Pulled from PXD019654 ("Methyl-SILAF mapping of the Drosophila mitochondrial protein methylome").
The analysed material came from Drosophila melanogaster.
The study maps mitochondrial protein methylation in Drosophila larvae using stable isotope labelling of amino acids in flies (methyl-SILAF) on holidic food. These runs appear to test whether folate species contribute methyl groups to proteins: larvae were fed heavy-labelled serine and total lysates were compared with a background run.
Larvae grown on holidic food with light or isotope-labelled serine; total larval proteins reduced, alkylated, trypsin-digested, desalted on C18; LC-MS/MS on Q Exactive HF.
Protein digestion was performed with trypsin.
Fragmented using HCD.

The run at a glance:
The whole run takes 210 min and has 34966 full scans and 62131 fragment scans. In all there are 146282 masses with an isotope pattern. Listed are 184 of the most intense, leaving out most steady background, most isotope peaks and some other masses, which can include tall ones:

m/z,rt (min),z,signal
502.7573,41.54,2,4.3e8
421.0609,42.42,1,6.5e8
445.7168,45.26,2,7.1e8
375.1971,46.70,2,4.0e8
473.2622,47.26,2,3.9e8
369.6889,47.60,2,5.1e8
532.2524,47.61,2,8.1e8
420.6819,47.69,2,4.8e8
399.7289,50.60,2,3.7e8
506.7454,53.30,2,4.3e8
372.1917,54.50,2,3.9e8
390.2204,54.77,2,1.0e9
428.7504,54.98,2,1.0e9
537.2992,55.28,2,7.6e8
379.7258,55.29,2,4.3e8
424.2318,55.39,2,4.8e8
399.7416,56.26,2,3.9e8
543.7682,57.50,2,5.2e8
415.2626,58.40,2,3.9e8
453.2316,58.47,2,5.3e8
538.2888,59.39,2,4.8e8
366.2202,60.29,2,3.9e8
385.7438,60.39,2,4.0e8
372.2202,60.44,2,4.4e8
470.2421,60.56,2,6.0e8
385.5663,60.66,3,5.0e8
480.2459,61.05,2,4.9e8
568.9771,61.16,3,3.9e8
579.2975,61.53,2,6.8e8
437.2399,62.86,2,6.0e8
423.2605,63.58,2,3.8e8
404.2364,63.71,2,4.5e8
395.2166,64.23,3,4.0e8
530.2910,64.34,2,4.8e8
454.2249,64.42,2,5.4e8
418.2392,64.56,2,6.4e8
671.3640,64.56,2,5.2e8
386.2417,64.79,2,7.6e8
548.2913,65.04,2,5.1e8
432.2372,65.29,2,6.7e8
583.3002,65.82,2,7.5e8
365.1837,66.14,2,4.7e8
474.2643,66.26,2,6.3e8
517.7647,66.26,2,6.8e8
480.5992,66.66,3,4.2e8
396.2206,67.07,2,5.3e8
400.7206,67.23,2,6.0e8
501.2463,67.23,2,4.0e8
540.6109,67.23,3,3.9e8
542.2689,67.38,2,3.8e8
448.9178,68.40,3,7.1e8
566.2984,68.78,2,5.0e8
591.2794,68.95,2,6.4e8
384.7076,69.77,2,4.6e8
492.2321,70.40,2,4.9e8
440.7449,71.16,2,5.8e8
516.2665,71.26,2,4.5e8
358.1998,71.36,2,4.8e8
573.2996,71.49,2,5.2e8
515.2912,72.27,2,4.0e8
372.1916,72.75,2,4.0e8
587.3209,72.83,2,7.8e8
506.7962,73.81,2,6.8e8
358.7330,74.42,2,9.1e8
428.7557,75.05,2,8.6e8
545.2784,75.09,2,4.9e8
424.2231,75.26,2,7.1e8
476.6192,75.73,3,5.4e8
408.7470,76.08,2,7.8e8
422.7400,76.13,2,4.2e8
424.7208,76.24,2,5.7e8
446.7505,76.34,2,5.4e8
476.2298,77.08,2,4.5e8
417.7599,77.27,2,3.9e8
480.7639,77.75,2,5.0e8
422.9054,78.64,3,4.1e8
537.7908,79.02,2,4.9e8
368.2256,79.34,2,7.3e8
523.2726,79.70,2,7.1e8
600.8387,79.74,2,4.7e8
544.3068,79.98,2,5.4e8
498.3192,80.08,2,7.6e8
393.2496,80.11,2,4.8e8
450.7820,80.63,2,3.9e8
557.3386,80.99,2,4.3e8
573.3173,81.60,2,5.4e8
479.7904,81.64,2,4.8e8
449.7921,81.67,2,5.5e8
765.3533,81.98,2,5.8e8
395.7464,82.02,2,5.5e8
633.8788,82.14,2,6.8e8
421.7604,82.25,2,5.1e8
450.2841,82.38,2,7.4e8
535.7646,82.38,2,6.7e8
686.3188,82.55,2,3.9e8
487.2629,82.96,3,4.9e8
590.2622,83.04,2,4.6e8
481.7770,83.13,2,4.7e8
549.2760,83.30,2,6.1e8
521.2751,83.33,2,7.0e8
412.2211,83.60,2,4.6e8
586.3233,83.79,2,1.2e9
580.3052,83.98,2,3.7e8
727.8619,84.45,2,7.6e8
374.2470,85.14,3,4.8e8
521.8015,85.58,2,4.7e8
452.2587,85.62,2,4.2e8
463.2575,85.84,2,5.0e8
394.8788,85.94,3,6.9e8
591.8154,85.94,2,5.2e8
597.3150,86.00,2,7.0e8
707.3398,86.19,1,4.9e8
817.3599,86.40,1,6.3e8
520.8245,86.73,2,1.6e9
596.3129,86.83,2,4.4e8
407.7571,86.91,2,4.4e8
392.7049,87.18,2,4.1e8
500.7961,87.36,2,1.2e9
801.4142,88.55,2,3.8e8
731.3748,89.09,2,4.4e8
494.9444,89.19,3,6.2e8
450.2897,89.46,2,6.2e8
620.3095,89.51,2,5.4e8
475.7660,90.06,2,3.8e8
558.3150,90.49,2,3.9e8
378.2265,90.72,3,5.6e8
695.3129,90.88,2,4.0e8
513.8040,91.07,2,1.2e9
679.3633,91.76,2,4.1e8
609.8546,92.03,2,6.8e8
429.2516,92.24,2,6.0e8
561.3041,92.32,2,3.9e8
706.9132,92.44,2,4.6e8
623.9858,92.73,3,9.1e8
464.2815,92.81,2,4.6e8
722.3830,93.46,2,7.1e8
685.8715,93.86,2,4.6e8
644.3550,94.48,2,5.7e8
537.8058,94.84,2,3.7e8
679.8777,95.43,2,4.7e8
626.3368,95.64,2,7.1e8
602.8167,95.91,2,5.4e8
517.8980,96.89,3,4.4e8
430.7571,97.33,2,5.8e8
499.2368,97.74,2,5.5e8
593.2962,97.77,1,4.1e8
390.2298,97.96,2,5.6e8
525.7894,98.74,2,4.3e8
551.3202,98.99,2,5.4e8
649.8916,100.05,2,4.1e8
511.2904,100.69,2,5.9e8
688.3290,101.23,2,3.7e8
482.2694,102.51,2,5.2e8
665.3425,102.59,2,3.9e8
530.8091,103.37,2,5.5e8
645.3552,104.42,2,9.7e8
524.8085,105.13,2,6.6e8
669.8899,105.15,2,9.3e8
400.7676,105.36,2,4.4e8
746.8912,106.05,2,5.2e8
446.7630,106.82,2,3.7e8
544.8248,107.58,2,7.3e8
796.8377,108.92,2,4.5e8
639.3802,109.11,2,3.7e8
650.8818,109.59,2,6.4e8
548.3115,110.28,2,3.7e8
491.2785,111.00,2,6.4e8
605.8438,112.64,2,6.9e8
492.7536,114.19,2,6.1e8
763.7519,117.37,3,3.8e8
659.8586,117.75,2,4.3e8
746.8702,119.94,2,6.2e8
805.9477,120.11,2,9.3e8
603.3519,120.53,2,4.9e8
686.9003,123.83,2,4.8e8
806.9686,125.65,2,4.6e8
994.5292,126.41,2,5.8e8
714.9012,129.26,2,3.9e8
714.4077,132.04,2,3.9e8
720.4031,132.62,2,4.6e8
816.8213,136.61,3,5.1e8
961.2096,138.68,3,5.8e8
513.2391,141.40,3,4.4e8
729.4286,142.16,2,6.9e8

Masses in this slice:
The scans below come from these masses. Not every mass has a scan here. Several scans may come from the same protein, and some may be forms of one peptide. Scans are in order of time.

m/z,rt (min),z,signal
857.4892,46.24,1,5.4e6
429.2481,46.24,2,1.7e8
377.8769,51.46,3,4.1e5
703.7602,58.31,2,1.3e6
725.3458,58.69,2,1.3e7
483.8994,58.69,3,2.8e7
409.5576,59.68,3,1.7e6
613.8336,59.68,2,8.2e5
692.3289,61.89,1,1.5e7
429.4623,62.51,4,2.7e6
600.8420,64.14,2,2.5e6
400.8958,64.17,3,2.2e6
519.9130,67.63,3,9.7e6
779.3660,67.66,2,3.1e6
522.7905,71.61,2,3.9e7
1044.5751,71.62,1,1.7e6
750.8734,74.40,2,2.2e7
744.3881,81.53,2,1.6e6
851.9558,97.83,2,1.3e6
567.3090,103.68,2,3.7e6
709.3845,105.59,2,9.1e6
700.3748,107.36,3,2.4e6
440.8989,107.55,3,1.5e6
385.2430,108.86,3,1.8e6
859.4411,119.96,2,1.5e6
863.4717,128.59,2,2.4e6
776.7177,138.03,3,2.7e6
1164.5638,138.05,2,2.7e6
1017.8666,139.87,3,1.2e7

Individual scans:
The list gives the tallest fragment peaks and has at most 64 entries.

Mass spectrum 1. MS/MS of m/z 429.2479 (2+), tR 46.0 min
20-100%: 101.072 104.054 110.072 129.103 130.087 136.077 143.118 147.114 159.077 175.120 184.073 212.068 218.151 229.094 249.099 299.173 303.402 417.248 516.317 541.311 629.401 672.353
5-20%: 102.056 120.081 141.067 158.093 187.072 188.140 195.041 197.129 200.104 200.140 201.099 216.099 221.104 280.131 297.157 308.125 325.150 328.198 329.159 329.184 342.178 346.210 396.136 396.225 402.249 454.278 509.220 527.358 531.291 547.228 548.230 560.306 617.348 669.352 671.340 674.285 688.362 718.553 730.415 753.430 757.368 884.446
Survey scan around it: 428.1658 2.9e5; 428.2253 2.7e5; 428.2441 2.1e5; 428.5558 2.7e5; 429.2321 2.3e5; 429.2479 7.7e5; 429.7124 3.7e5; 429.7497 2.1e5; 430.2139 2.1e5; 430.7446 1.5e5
Proposed peptides:
- NNIVAQAK (99%)
Source protein: Tripeptidyl-peptidase 2 (TppII, Q9V6K1)
Interpreted peaks: 101.072 -> immonium Q; 129.103 -> y_1-H2O; 130.087 -> y_1-NH3; 147.114 -> y_1; 200.140 -> y_2-H2O; 201.099 -> a_2; 212.068 -> b_2-NH3; 218.151 -> y_2; 229.094 -> b_2; 299.173 -> int(VAQ); 325.150 -> b_3-NH3; 328.198 -> y_3-H2O; 329.184 -> y_3-NH3; 342.178 -> b_3; 346.210 -> y_3; 417.248 -> y_4; 516.317 -> y_5; 629.401 -> y_6

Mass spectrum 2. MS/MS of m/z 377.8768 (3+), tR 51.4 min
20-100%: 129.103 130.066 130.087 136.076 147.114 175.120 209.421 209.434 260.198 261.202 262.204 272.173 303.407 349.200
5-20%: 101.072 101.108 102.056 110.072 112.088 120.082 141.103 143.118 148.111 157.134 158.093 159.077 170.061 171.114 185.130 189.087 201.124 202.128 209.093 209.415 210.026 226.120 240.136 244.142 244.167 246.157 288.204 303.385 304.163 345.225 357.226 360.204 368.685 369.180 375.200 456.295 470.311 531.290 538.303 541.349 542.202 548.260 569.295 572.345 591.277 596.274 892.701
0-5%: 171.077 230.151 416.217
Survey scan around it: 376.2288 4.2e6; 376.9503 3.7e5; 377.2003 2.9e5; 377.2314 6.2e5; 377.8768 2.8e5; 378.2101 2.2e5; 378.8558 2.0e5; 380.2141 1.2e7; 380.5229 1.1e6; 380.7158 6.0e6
Proposed peptides:
- SRILASEAER (90%)
Source protein: SD03319p (Stoml2, Q8T3K9)
Interpreted peaks: 102.056 -> immonium E; 112.088 -> immonium R-NH3; 158.093 -> y_1-NH3; 175.120 -> y_1; 244.142 -> b_2; 304.163 -> y_2; 357.226 -> b_3; 375.200 -> y_3; 470.311 -> b_4; 541.349 -> b_5; 591.277 -> y_5

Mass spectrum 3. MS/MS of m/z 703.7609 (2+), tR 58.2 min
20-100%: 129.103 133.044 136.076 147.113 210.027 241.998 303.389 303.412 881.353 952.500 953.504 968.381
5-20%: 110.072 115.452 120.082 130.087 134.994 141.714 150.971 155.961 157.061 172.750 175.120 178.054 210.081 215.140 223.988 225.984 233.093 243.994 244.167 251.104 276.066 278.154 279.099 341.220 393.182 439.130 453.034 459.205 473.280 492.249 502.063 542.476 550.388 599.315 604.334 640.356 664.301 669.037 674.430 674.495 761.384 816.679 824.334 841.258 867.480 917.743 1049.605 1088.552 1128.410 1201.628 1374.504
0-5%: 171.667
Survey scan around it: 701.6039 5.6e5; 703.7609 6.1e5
Proposed peptides:
- YDC[+57.0215]SGC[+57.0215]GDVDMK (99%)
Source protein: Tripeptidyl-peptidase 2 (TppII, Q9V6K1)
Interpreted peaks: 129.103 -> y_1-H2O; 130.087 -> y_1-NH3; 133.044 -> immonium C(cam); 136.076 -> immonium Y; 147.113 -> y_1; 251.104 -> a_2; 278.154 -> y_2; 279.099 -> b_2; 393.182 -> y_3; 439.130 -> b_3; 492.249 -> y_4; 664.301 -> y_6; 824.334 -> y_7; 881.353 -> y_8; 968.381 -> y_9; 1128.410 -> y_10

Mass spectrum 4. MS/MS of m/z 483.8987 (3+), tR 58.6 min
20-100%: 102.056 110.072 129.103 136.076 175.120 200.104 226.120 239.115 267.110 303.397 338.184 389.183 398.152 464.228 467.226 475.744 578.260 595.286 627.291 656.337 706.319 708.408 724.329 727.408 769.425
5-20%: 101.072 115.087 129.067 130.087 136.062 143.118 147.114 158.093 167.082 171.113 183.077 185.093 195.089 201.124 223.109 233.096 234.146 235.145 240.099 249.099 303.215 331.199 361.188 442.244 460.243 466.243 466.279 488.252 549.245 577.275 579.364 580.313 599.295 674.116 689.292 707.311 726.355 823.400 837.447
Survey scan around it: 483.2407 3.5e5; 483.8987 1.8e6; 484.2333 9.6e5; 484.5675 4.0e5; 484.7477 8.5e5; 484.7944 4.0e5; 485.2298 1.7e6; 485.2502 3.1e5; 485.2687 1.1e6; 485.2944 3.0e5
Proposed peptides:
- THPQYVEQEYR (99%)
Source protein: RE57116p (Cpr67Fa1, Q7JZ63)
Interpreted peaks: 101.072 -> immonium Q; 102.056 -> immonium E; 110.072 -> immonium H; 136.076 -> immonium Y; 158.093 -> y_1-NH3; 175.120 -> y_1; 226.120 -> int(PQ); 239.115 -> b_2; 338.184 -> y_2; 389.183 -> int(PQY); 464.228 -> b_4; 467.226 -> y_3; 488.252 -> int(PQYV); 577.275 -> y_4-H2O; 578.260 -> y_4-NH3; 595.286 -> y_4; 599.295 -> a_5; 627.291 -> b_5; 706.319 -> y_5-H2O; 724.329 -> y_5; 726.355 -> b_6; 823.400 -> y_6

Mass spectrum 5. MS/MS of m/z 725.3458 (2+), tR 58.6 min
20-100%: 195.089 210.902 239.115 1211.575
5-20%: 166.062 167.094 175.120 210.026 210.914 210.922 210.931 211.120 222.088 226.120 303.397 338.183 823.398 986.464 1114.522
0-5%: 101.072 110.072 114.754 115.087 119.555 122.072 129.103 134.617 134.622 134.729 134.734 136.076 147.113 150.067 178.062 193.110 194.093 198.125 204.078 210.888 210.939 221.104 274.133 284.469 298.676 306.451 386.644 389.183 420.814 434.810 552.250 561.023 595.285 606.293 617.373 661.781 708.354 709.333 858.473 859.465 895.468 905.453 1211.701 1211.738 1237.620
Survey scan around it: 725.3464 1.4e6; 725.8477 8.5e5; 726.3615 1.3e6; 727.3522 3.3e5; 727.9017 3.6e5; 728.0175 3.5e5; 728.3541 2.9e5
Same neutral mass as scan 4, at another charge and at about the same time. Recurring here: scan 4's b_2, y_1, y_2, y_4 and y_6.
Proposed peptides:
- THPQYVEQEYR (99%)
Source protein: RE57116p (Cpr67Fa1, Q7JZ63)
Interpreted peaks: 101.072 -> immonium Q; 110.072 -> immonium H; 136.076 -> immonium Y; 175.120 -> y_1; 198.125 -> int(PQ-CO); 211.120 -> a_2; 221.104 -> b_2-H2O; 226.120 -> int(PQ); 239.115 -> b_2; 338.183 -> y_2; 389.183 -> int(PQY); 595.285 -> y_4; 606.293 -> y_9++; 708.354 -> b_6-H2O; 709.333 -> b_6-NH3; 823.398 -> y_6; 986.464 -> y_7; 1114.522 -> y_8; 1211.575 -> y_9

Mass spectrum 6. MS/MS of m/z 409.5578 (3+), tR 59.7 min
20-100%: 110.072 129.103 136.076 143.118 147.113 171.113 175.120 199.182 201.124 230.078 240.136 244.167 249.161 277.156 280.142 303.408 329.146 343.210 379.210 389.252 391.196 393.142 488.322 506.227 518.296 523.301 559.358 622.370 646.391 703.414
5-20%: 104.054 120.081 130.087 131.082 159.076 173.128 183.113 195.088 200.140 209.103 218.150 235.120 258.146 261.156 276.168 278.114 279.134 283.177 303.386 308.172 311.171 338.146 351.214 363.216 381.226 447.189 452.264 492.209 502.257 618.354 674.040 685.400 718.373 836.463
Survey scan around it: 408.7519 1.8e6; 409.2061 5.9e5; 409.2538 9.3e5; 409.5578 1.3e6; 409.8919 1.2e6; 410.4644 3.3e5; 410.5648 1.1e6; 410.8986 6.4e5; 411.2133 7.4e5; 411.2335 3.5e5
Proposed peptides:
- IYNDVVAAHPK (99%)
Source protein: Tripeptidyl-peptidase 2 (TppII, Q9V6K1)
Interpreted peaks: 110.072 -> immonium H; 129.103 -> y_1-H2O; 130.087 -> y_1-NH3; 136.076 -> immonium Y; 147.113 -> y_1; 244.167 -> y_2; 249.161 -> a_2; 277.156 -> b_2; 280.142 -> int(AAH); 329.146 -> int(NDV); 363.216 -> y_3-H2O; 379.210 -> int(VAAH); 381.226 -> y_3; 391.196 -> b_3; 393.142 -> int(YND); 452.264 -> y_4; 492.209 -> int(YNDV); 506.227 -> b_4; 523.301 -> y_5; 622.370 -> y_6; 836.463 -> y_8
Probable second peptide in the scan: LGSAVITR, charge 2, m/z 408.75; its peaks: 171.113 -> b_2; 175.120 -> y_1; 258.146 -> b_3; 276.168 -> y_2; 389.252 -> y_3; 488.322 -> y_4; 559.358 -> y_5; 646.391 -> y_6; 703.414 -> y_7

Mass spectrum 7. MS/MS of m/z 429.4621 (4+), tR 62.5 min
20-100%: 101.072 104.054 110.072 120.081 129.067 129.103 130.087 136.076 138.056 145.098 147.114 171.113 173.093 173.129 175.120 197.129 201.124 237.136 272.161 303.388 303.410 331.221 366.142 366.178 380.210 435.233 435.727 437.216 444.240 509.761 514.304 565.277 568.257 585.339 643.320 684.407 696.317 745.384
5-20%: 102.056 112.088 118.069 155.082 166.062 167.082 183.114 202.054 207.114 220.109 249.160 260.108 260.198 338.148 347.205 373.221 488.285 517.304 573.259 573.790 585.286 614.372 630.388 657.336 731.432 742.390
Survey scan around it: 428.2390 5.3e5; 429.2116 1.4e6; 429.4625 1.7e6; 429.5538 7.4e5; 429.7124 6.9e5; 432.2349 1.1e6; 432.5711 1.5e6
Proposed peptides:
- VHEAMQMQVEAERR selected as M+1 (99%)
Source protein: SD03319p (Stoml2, Q8T3K9)
Interpreted peaks: 101.072 -> immonium Q; 102.056 -> immonium E; 104.054 -> immonium M; 110.072 -> immonium H; 112.088 -> immonium R-NH3; 175.120 -> y_1; 237.136 -> b_2; 260.108 -> int(MQ); 331.221 -> y_2; 338.148 -> int(HEA); 366.178 -> b_3; 380.210 -> y_6++; 435.233 -> y_7-H2O++; 435.727 -> y_7-NH3++; 437.216 -> b_4; 444.240 -> y_7++; 509.761 -> y_8++; 565.277 -> y_9-NH3++; 568.257 -> b_5; 573.790 -> y_9++; 643.320 -> y_5-NH3; 696.317 -> b_6; 742.390 -> y_6-NH3

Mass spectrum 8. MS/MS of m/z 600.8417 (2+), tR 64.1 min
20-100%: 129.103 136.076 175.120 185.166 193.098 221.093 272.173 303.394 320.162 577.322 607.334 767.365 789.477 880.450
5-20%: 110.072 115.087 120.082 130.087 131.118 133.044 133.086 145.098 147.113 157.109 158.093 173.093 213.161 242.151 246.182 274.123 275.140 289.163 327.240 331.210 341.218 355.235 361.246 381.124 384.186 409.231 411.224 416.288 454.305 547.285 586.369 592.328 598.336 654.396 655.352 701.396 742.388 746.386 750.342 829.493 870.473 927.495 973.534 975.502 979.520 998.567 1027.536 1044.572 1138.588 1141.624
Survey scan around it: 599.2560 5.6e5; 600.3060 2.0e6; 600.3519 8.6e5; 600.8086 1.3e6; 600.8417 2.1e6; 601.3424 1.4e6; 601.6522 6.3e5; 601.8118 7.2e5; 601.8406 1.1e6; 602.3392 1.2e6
Proposed peptides:
- RAAILESEGVR (90%)
Source protein: SD03319p (Stoml2, Q8T3K9)
Interpreted peaks: 157.109 -> y_1-H2O; 158.093 -> y_1-NH3; 175.120 -> y_1; 331.210 -> y_3; 547.285 -> y_5; 592.328 -> parent-NH3++; 654.396 -> b_6; 870.473 -> b_8; 927.495 -> b_9; 973.534 -> y_9; 1027.536 -> y_10-NH3; 1044.572 -> y_10
Probable second peptide in the scan: GYVIC[+57.0215]PTHPR, charge 2, m/z 600.31; its peaks: 221.093 -> b_2; 272.173 -> y_2; 320.162 -> b_3; 409.231 -> y_3; 607.334 -> y_5; 767.365 -> y_6; 880.450 -> y_7; 979.520 -> y_8

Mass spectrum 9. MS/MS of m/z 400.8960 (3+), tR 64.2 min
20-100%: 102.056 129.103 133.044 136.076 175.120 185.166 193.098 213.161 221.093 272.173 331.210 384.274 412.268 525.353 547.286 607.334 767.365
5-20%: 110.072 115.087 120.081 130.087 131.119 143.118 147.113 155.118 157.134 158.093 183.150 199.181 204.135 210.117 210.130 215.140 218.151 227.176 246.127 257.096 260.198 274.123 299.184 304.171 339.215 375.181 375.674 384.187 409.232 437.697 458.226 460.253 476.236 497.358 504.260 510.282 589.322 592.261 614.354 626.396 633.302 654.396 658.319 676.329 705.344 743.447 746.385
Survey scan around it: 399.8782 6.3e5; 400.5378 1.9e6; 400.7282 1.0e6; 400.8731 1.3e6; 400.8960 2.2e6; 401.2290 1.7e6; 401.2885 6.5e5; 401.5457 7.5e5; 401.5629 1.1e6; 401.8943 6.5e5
The same neutral mass as scan 8, in a different charge state and at about the same time. Recurring here: that scan's b_6, y_1, y_3 and y_5.
Proposed peptides:
- RAAILESEGVR (99%)
Source protein: SD03319p (Stoml2, Q8T3K9)
Interpreted peaks: 102.056 -> immonium E; 158.093 -> y_1-NH3; 175.120 -> y_1; 299.184 -> b_3; 331.210 -> y_3; 384.274 -> a_4; 412.268 -> b_4; 460.253 -> y_4; 497.358 -> a_5; 525.353 -> b_5; 547.286 -> y_5; 654.396 -> b_6; 658.319 -> y_6-H2O; 676.329 -> y_6
Probable second peptide in the scan: GYVIC[+57.0215]PTHPR, charge 3, m/z 400.54; its peaks: 221.093 -> b_2; 272.173 -> y_2; 409.232 -> y_3; 510.282 -> y_4; 607.334 -> y_5; 767.365 -> y_6

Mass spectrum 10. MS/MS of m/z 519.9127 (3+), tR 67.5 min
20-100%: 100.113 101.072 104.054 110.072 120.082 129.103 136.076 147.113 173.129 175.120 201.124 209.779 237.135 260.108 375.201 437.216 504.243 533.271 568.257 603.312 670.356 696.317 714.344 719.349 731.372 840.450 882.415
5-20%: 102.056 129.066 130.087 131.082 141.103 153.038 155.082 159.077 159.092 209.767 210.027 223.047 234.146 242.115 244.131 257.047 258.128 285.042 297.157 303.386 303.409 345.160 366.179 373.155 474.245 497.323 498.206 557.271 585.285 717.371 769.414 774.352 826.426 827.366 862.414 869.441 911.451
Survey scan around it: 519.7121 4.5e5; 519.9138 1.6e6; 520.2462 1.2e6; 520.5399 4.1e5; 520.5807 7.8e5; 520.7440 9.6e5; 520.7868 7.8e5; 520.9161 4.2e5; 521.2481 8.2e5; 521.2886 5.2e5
Proposed peptides:
- VHEAMQMQVEAER (99%)
Source protein: SD03319p (Stoml2, Q8T3K9)
Interpreted peaks: 101.072 -> immonium Q; 102.056 -> immonium E; 104.054 -> immonium M; 110.072 -> immonium H; 175.120 -> y_1; 237.135 -> b_2; 366.179 -> b_3; 375.201 -> y_3; 437.216 -> b_4; 504.243 -> y_4; 568.257 -> b_5; 603.312 -> y_5; 696.317 -> b_6; 714.344 -> y_6-NH3; 731.372 -> y_6; 827.366 -> b_7; 862.414 -> y_7

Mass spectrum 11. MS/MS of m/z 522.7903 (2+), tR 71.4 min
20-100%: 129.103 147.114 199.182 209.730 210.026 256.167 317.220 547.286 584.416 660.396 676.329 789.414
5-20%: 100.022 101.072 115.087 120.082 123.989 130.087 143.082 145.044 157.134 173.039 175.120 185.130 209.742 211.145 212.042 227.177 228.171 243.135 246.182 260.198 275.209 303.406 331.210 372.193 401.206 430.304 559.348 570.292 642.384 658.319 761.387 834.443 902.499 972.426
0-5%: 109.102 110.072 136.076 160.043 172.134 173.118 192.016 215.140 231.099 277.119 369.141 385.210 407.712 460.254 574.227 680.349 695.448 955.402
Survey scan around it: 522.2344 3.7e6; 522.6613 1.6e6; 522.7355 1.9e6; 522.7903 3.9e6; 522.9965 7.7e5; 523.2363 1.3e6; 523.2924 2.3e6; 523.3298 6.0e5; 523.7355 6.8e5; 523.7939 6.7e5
Against scan 9, this peptide measures about 156.10 Da lighter. The peaks in common include scan 9's y_1, y_3, y_4, y_5 and y_6. Moved by the same mass: that scan's b_3 to 143.082 (b_2 here), b_4 to 256.167 (b_3 here).
Proposed peptides:
- AAILESEGVR (99%)
Source protein: SD03319p (Stoml2, Q8T3K9)
Interpreted peaks: 115.087 -> a_2; 143.082 -> b_2; 175.120 -> y_1; 228.171 -> a_3; 256.167 -> b_3; 331.210 -> y_3; 460.254 -> y_4; 547.286 -> y_5; 658.319 -> y_6-H2O; 676.329 -> y_6; 789.414 -> y_7; 902.499 -> y_8

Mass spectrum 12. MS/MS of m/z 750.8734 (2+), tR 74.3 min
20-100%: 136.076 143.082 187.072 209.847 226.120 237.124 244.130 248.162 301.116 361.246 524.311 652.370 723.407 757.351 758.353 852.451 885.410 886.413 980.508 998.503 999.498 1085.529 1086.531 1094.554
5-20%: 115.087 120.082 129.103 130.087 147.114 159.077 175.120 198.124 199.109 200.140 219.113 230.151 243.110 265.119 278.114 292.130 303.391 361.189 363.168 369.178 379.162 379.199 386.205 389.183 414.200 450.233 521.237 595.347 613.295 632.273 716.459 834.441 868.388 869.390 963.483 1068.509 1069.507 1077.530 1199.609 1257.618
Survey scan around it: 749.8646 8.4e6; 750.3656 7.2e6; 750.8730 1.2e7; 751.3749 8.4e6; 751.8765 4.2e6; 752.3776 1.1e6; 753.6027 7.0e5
Proposed peptides:
- AATYNQEAGAYITK (99%)
Source protein: RE57116p (Cpr67Fa1, Q7JZ63)
Interpreted peaks: 115.087 -> a_2; 129.103 -> y_1-H2O; 130.087 -> y_1-NH3; 136.076 -> immonium Y; 143.082 -> b_2; 147.114 -> y_1; 226.120 -> b_3-H2O; 230.151 -> y_2-H2O; 237.124 -> int(TY-CO); 243.110 -> int(NQ); 244.130 -> b_3; 248.162 -> y_2; 265.119 -> int(TY); 278.114 -> int(YN); 292.130 -> int(GAY); 361.246 -> y_3; 363.168 -> int(AGAY); 379.162 -> int(TYN); 389.183 -> b_4-H2O; 521.237 -> b_5; 524.311 -> y_4; 595.347 -> y_5; 632.273 -> b_6-NH3; 652.370 -> y_6; 723.407 -> y_7; 834.441 -> y_8-H2O; 852.451 -> y_8; 963.483 -> y_9-NH3; 980.508 -> y_9; 1077.530 -> y_10-NH3; 1094.554 -> y_10; 1257.618 -> y_11

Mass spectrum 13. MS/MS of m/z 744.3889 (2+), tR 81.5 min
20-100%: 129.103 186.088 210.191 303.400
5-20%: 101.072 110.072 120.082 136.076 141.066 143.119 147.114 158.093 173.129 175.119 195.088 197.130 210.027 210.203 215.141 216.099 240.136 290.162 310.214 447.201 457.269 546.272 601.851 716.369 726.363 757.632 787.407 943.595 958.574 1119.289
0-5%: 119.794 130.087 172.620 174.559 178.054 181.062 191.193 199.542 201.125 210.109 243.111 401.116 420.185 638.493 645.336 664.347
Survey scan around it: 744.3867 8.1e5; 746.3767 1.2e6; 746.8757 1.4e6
Proposed peptides: no peptide assigned

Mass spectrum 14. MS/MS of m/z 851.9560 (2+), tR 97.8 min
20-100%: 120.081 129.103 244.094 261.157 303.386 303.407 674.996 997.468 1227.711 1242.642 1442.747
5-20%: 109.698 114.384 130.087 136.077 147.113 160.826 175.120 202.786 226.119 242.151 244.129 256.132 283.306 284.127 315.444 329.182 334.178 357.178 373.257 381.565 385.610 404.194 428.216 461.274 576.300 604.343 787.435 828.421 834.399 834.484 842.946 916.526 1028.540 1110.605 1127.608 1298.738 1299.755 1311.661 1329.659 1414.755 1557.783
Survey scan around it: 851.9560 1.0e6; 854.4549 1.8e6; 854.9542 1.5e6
Proposed peptides:
- ERESLNVSIVDSINK (99%)
Source protein: SD03319p (Stoml2, Q8T3K9)
Interpreted peaks: 129.103 -> y_1-H2O; 130.087 -> y_1-NH3; 147.113 -> y_1; 244.129 -> y_2-NH3; 261.157 -> y_2; 461.274 -> y_4; 576.300 -> y_5; 787.435 -> y_14++; 828.421 -> b_7; 842.946 -> parent-H2O++; 1028.540 -> b_9; 1127.608 -> b_10; 1242.642 -> b_11; 1311.661 -> b_12-H2O; 1329.659 -> b_12; 1414.755 -> a_13; 1442.747 -> b_13

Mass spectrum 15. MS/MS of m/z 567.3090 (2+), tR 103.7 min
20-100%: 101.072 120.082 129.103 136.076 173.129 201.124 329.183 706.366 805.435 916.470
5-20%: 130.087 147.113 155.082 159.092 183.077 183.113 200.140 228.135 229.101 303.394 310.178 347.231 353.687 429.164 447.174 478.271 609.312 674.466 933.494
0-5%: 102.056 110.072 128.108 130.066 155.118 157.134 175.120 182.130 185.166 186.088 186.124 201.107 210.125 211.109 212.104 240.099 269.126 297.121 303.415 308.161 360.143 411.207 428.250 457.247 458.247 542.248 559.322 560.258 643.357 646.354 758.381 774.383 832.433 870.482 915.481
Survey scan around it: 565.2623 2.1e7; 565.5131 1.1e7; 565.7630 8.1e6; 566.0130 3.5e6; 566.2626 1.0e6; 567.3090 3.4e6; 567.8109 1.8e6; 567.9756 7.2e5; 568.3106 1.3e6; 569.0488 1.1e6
Proposed peptides:
- TVQVPMMSLK (99%)
Source protein: GH08104p (Spn42Da, Q8MPN7)
Interpreted peaks: 101.072 -> immonium Q; 129.103 -> y_1-H2O; 130.087 -> y_1-NH3; 147.113 -> y_1; 173.129 -> a_2; 183.113 -> b_2-H2O; 200.140 -> int(VQ-CO); 201.107 -> int(PM-CO); 201.124 -> b_2; 228.135 -> int(VQ); 229.101 -> int(PM); 329.183 -> b_3; 347.231 -> y_3; 353.687 -> y_6++; 360.143 -> int(PMM); 428.250 -> b_4; 447.174 -> int(PMMS); 458.247 -> y_8-H2O++; 478.271 -> y_4; 560.258 -> int(PMMSL); 609.312 -> y_5; 706.366 -> y_6; 805.435 -> y_7; 915.481 -> y_8-H2O; 916.470 -> y_8-NH3; 933.494 -> y_8
Probable second peptide in the scan: RIAQSSINWSALAER, charge 3, m/z 567.98; its peaks: 175.120 -> y_1; 559.322 -> y_5; 643.357 -> b_6; 646.354 -> y_6; 832.433 -> y_7; 870.482 -> b_8

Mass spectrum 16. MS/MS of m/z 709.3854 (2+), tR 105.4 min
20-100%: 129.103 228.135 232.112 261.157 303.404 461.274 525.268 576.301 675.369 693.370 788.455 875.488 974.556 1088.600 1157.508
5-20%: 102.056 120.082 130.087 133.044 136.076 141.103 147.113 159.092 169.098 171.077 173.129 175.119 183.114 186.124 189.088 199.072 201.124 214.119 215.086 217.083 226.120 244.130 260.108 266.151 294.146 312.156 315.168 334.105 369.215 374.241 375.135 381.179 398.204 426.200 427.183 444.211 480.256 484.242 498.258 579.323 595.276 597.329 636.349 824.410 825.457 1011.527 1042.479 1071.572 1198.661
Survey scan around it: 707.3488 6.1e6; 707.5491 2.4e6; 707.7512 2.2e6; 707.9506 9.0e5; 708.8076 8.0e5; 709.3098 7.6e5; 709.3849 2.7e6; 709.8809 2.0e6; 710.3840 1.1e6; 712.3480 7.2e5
Compared with scan 14, the neutral mass is about 285.14 Da lighter. Recurring here: scan 14's y_1, y_2, y_4 and y_5.
Proposed peptides:
- ESLNVSIVDSINK (99%)
Source protein: SD03319p (Stoml2, Q8T3K9)
Interpreted peaks: 102.056 -> a_1; 129.103 -> y_1-H2O; 130.087 -> y_1-NH3; 147.113 -> y_1; 173.129 -> int(SL-CO); 183.114 -> int(SL-H2O); 186.124 -> int(NV-CO); 189.088 -> a_2; 199.072 -> b_2-H2O; 201.124 -> int(SL); 214.119 -> int(NV); 217.083 -> b_2; 228.135 -> int(LN); 244.130 -> y_2-NH3; 261.157 -> y_2; 312.156 -> b_3-H2O; 315.168 -> int(SLN); 374.241 -> y_3; 426.200 -> b_4-H2O; 427.183 -> b_4-NH3; 444.211 -> b_4; 461.274 -> y_4; 525.268 -> b_5-H2O; 576.301 -> y_5; 636.349 -> y_12-NH3++; 675.369 -> y_6; 788.455 -> y_7; 875.488 -> y_8; 974.556 -> y_9; 1071.572 -> y_10-NH3; 1088.600 -> y_10

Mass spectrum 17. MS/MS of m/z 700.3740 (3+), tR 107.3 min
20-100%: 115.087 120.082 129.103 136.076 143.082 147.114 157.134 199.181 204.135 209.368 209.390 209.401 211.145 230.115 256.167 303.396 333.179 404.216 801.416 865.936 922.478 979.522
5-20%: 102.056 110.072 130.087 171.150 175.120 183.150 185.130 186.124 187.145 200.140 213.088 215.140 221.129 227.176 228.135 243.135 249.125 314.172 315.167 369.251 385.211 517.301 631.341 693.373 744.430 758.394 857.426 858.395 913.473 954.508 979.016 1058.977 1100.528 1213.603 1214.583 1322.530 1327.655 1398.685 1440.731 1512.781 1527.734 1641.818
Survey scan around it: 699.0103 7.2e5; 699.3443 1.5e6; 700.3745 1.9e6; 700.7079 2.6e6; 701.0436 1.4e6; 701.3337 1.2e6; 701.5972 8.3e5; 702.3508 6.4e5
Proposed peptides:
- AAILESEGVREAEINIAEGK (99%)
Source protein: SD03319p (Stoml2, Q8T3K9)
Interpreted peaks: 102.056 -> immonium E; 115.087 -> a_2; 129.103 -> y_1-H2O; 130.087 -> y_1-NH3; 143.082 -> b_2; 147.114 -> y_1; 157.134 -> int(AI-CO); 185.130 -> int(AI); 186.124 -> y_2-H2O; 199.181 -> int(IL-CO); 200.140 -> int(IN-CO); 204.135 -> y_2; 215.140 -> int(LE-CO); 227.176 -> int(IL); 228.135 -> int(IN); 243.135 -> int(LE); 256.167 -> b_3; 314.172 -> int(AEI); 315.167 -> y_3-H2O; 333.179 -> y_3; 369.251 -> b_4; 404.216 -> y_4; 517.301 -> y_5; 631.341 -> y_6; 693.373 -> y_13++; 744.430 -> y_7; 801.416 -> y_15++; 857.426 -> y_16-NH3++; 865.936 -> y_16++; 913.473 -> y_17-H2O++; 922.478 -> y_17++; 979.016 -> y_18++; 979.522 -> y_18++ 13C

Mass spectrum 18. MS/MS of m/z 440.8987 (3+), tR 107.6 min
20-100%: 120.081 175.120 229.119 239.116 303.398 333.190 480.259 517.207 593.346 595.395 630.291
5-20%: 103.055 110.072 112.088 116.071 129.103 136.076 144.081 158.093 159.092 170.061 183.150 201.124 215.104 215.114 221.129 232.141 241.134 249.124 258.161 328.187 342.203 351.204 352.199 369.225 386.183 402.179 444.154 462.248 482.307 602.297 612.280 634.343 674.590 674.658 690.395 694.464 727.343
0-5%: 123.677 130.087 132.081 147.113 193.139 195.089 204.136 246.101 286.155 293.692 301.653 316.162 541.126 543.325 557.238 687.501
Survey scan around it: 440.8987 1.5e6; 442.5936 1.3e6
Proposed peptides:
- THYDLPIFTGR selected as M+1 (99%)
Source protein: GH08104p (Spn42Da, Q8MPN7)
Interpreted peaks: 110.072 -> immonium H; 112.088 -> immonium R-NH3; 120.081 -> immonium F; 136.076 -> immonium Y; 158.093 -> y_1-NH3; 175.120 -> y_1; 201.124 -> int(DL-CO); 215.114 -> y_2-NH3; 221.129 -> int(FT-CO); 229.119 -> int(DL); 232.141 -> y_2; 239.116 -> b_2; 249.124 -> int(FT); 316.162 -> y_3-NH3; 333.190 -> y_3; 402.179 -> b_3; 462.248 -> y_4-H2O; 480.259 -> y_4; 517.207 -> b_4; 593.346 -> y_5; 602.297 -> a_5; 612.280 -> b_5-H2O; 630.291 -> b_5; 690.395 -> y_6; 727.343 -> b_6

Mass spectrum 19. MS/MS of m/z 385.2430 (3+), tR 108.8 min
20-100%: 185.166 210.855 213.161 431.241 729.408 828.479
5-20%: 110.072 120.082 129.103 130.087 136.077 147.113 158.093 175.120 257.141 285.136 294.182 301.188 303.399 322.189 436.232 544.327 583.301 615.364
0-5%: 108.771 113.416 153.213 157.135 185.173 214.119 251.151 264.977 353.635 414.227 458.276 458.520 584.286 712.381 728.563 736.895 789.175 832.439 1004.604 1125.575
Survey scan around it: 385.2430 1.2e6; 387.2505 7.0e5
Proposed peptides:
- LVLVNAIHFK (99%)
Source protein: GH08104p (Spn42Da, Q8MPN7)
Interpreted peaks: 110.072 -> immonium H; 120.082 -> immonium F; 129.103 -> y_1-H2O; 130.087 -> y_1-NH3; 147.113 -> y_1; 185.166 -> a_2; 213.161 -> b_2; 214.119 -> int(VN); 251.151 -> int(IH); 257.141 -> int(HF-CO); 285.136 -> int(HF); 294.182 -> y_2; 322.189 -> int(AIH); 431.241 -> y_3; 436.232 -> int(NAIH); 544.327 -> y_4; 615.364 -> y_5; 712.381 -> y_6-NH3; 729.408 -> y_6; 828.479 -> y_7

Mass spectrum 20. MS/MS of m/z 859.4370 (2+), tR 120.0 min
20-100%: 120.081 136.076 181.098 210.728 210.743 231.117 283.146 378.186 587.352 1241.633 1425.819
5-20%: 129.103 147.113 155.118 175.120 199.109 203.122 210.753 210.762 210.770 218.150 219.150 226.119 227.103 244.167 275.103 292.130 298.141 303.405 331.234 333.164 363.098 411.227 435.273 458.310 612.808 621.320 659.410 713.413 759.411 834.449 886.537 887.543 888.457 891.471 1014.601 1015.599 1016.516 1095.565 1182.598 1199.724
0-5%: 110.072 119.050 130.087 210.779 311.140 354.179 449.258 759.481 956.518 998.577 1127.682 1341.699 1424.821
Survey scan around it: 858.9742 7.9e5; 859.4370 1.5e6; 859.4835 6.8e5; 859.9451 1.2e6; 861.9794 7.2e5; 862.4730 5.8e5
Proposed peptides:
- VMFVPQQEAWVVER (90%)
Source protein: SD03319p (Stoml2, Q8T3K9)
Interpreted peaks: 120.081 -> immonium F; 175.120 -> y_1; 203.122 -> a_2; 231.117 -> b_2; 354.179 -> int(PQQ); 378.186 -> b_3; 612.808 -> y_10-NH3++; 621.320 -> y_10++; 759.411 -> y_6; 888.457 -> y_7; 1016.516 -> y_8; 1241.633 -> y_10

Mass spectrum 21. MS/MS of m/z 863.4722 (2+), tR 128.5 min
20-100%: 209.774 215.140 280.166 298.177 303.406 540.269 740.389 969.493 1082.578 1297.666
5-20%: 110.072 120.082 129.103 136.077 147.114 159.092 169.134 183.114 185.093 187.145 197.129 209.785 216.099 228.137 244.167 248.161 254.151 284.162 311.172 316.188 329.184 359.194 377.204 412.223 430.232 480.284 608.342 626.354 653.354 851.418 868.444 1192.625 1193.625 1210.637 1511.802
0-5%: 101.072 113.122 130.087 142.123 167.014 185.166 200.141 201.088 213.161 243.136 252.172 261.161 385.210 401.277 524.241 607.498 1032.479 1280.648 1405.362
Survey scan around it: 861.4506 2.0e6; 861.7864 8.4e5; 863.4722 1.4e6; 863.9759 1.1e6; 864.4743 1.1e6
Proposed peptides:
- LTTLSQITQSLYETK (99%)
Source protein: GH08104p (Spn42Da, Q8MPN7)
Interpreted peaks: 101.072 -> immonium Q; 129.103 -> y_1-H2O; 130.087 -> y_1-NH3; 136.077 -> immonium Y; 147.114 -> y_1; 187.145 -> a_2; 197.129 -> b_2-H2O; 215.140 -> b_2; 216.099 -> int(SQ); 248.161 -> y_2; 298.177 -> b_3-H2O; 311.172 -> int(LSQ-H2O); 316.188 -> b_3; 329.184 -> int(LSQ); 359.194 -> y_3-H2O; 377.204 -> y_3; 430.232 -> int(TLSQ); 540.269 -> y_4; 626.354 -> b_6-H2O; 653.354 -> y_5; 740.389 -> y_6; 851.418 -> y_7-NH3; 868.444 -> y_7; 969.493 -> y_8; 1082.578 -> y_9; 1192.625 -> y_10-H2O; 1193.625 -> y_10-H2O 13C; 1210.637 -> y_10; 1280.648 -> y_11-NH3; 1297.666 -> y_11; 1511.802 -> y_13

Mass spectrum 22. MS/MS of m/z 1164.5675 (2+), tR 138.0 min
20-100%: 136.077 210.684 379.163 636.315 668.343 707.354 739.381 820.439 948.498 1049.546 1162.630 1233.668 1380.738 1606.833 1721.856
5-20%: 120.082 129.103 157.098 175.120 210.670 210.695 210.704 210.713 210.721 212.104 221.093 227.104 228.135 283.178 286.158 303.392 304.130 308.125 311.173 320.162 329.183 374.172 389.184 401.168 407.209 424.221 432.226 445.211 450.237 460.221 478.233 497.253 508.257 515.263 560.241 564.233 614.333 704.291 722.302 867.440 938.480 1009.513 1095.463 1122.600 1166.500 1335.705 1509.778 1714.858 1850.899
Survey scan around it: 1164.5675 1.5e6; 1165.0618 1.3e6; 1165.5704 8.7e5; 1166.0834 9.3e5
Proposed peptides:
- ASYGVEDPEFAITQLAQTTMR (99%)
Source protein: SD03319p (Stoml2, Q8T3K9)
Interpreted peaks: 120.082 -> immonium F; 129.103 -> int(GV-CO); 136.077 -> immonium Y; 157.098 -> int(GV); 175.120 -> y_1; 221.093 -> int(YG); 227.104 -> int(PE); 304.130 -> b_3-H2O; 308.125 -> int(SYG); 320.162 -> int(YGV); 374.172 -> int(PEF); 379.163 -> b_4; 401.168 -> int(GVED); 407.209 -> y_3; 445.211 -> int(PEFA); 450.237 -> a_5; 460.221 -> b_5-H2O; 478.233 -> b_5; 508.257 -> y_4; 636.315 -> y_5; 704.291 -> b_7-H2O; 707.354 -> y_6; 722.302 -> b_7; 820.439 -> y_7; 948.498 -> y_8; 1049.546 -> y_9; 1095.463 -> b_10; 1162.630 -> y_10; 1166.500 -> b_11; 1233.668 -> y_11; 1380.738 -> y_12; 1509.778 -> y_13; 1606.833 -> y_14; 1721.856 -> y_15; 1850.899 -> y_16

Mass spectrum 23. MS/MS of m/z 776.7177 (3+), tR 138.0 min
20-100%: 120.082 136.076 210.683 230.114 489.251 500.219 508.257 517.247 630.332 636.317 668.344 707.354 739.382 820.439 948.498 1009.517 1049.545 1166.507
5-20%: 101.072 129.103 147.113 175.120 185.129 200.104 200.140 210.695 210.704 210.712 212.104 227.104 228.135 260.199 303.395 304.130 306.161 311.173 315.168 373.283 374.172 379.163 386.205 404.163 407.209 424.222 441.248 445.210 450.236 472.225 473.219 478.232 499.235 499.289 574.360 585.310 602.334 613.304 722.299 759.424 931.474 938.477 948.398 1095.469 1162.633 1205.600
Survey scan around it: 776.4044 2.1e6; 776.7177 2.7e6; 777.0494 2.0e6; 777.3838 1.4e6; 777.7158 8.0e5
Same neutral mass as scan 22, in a different charge state and at about the same time. Shared peaks include scan 22's y_3, y_4, y_5, y_6, y_7, y_8, y_9 and y_10.
Proposed peptides:
- ASYGVEDPEFAITQLAQTTMR (99%)
Source protein: SD03319p (Stoml2, Q8T3K9)
Interpreted peaks: 101.072 -> immonium Q; 120.082 -> immonium F; 136.076 -> immonium Y; 175.120 -> y_1; 185.129 -> int(AI); 200.104 -> int(AQ); 227.104 -> int(PE); 304.130 -> b_3-H2O; 306.161 -> y_2; 374.172 -> int(PEF); 379.163 -> b_4; 407.209 -> y_3; 441.248 -> int(QLAQ); 445.210 -> int(PEFA); 450.236 -> a_5; 478.232 -> b_5; 508.257 -> y_4; 636.317 -> y_5; 707.354 -> y_6; 722.299 -> b_7; 820.439 -> y_7; 931.474 -> y_8-NH3; 948.398 -> b_9; 948.498 -> y_8; 1049.545 -> y_9; 1095.469 -> b_10; 1162.633 -> y_10; 1166.507 -> b_11
Probable second peptide in the scan: AGTVWVNTYNVLAAQAPFGGYK, charge 3, m/z 776.40; its peaks: 147.113 -> y_1; 230.114 -> b_3; 424.222 -> y_4; 668.344 -> y_6; 739.382 -> y_7; 938.477 -> y_9; 1009.517 -> y_10; 1205.600 -> b_11

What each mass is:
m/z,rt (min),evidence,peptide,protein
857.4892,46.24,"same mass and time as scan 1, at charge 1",NNIVAQAK,TppII
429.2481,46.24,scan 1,NNIVAQAK,TppII
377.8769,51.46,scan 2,SRILASEAER,Stoml2
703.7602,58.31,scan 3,YDC[+57.0215]SGC[+57.0215]GDVDMK,TppII
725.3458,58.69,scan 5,THPQYVEQEYR,Cpr67Fa1
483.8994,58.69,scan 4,THPQYVEQEYR,Cpr67Fa1
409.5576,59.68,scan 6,IYNDVVAAHPK,TppII
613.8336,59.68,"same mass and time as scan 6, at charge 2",IYNDVVAAHPK,TppII
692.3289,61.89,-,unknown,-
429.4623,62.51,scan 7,VHEAMQMQVEAERR selected as M+1,Stoml2
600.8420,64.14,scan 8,RAAILESEGVR,Stoml2
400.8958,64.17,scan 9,RAAILESEGVR,Stoml2
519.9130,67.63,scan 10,VHEAMQMQVEAER,Stoml2
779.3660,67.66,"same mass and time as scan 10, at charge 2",VHEAMQMQVEAER,Stoml2
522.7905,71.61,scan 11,AAILESEGVR,Stoml2
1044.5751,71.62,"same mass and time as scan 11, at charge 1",AAILESEGVR,Stoml2
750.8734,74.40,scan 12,AATYNQEAGAYITK,Cpr67Fa1
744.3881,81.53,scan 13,unknown,-
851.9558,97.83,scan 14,ERESLNVSIVDSINK,Stoml2
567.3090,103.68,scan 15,TVQVPMMSLK,Spn42Da
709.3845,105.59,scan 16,ESLNVSIVDSINK,Stoml2
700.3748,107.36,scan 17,AAILESEGVREAEINIAEGK,Stoml2
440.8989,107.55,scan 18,THYDLPIFTGR selected as M+1,Spn42Da
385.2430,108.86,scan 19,LVLVNAIHFK,Spn42Da
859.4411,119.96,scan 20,VMFVPQQEAWVVER,Stoml2
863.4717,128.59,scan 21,LTTLSQITQSLYETK,Spn42Da
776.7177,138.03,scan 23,ASYGVEDPEFAITQLAQTTMR,Stoml2
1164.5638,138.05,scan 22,ASYGVEDPEFAITQLAQTTMR,Stoml2
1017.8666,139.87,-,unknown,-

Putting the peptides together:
- Scans 1, 3 and 6: 3 peptides of Tripeptidyl-peptidase 2 (TppII, Q9V6K1). These scans cover residues 156-167, 220-227 and 1216-1226 of its 1441 residues.
- Scans 2, 7, 8, 9, 10, 11, 14, 16, 17, 20, 22 and 23: 10 peptides of SD03319p (Stoml2, Q8T3K9). These scans cover residues 46-59, 123-143, 157-171, 194-207, 209-229 and 232-241 of its 369 residues.
- Scans 4, 5 and 12: 2 peptides of RE57116p (Cpr67Fa1, Q7JZ63). These scans cover residues 35-48 and 132-142 of its 151 residues.
- Scans 15, 18, 19 and 21: 4 peptides of GH08104p (Spn42Da, Q8MPN7). These scans cover residues 194-203, 227-236, 283-297 and 393-403 of its 406 residues.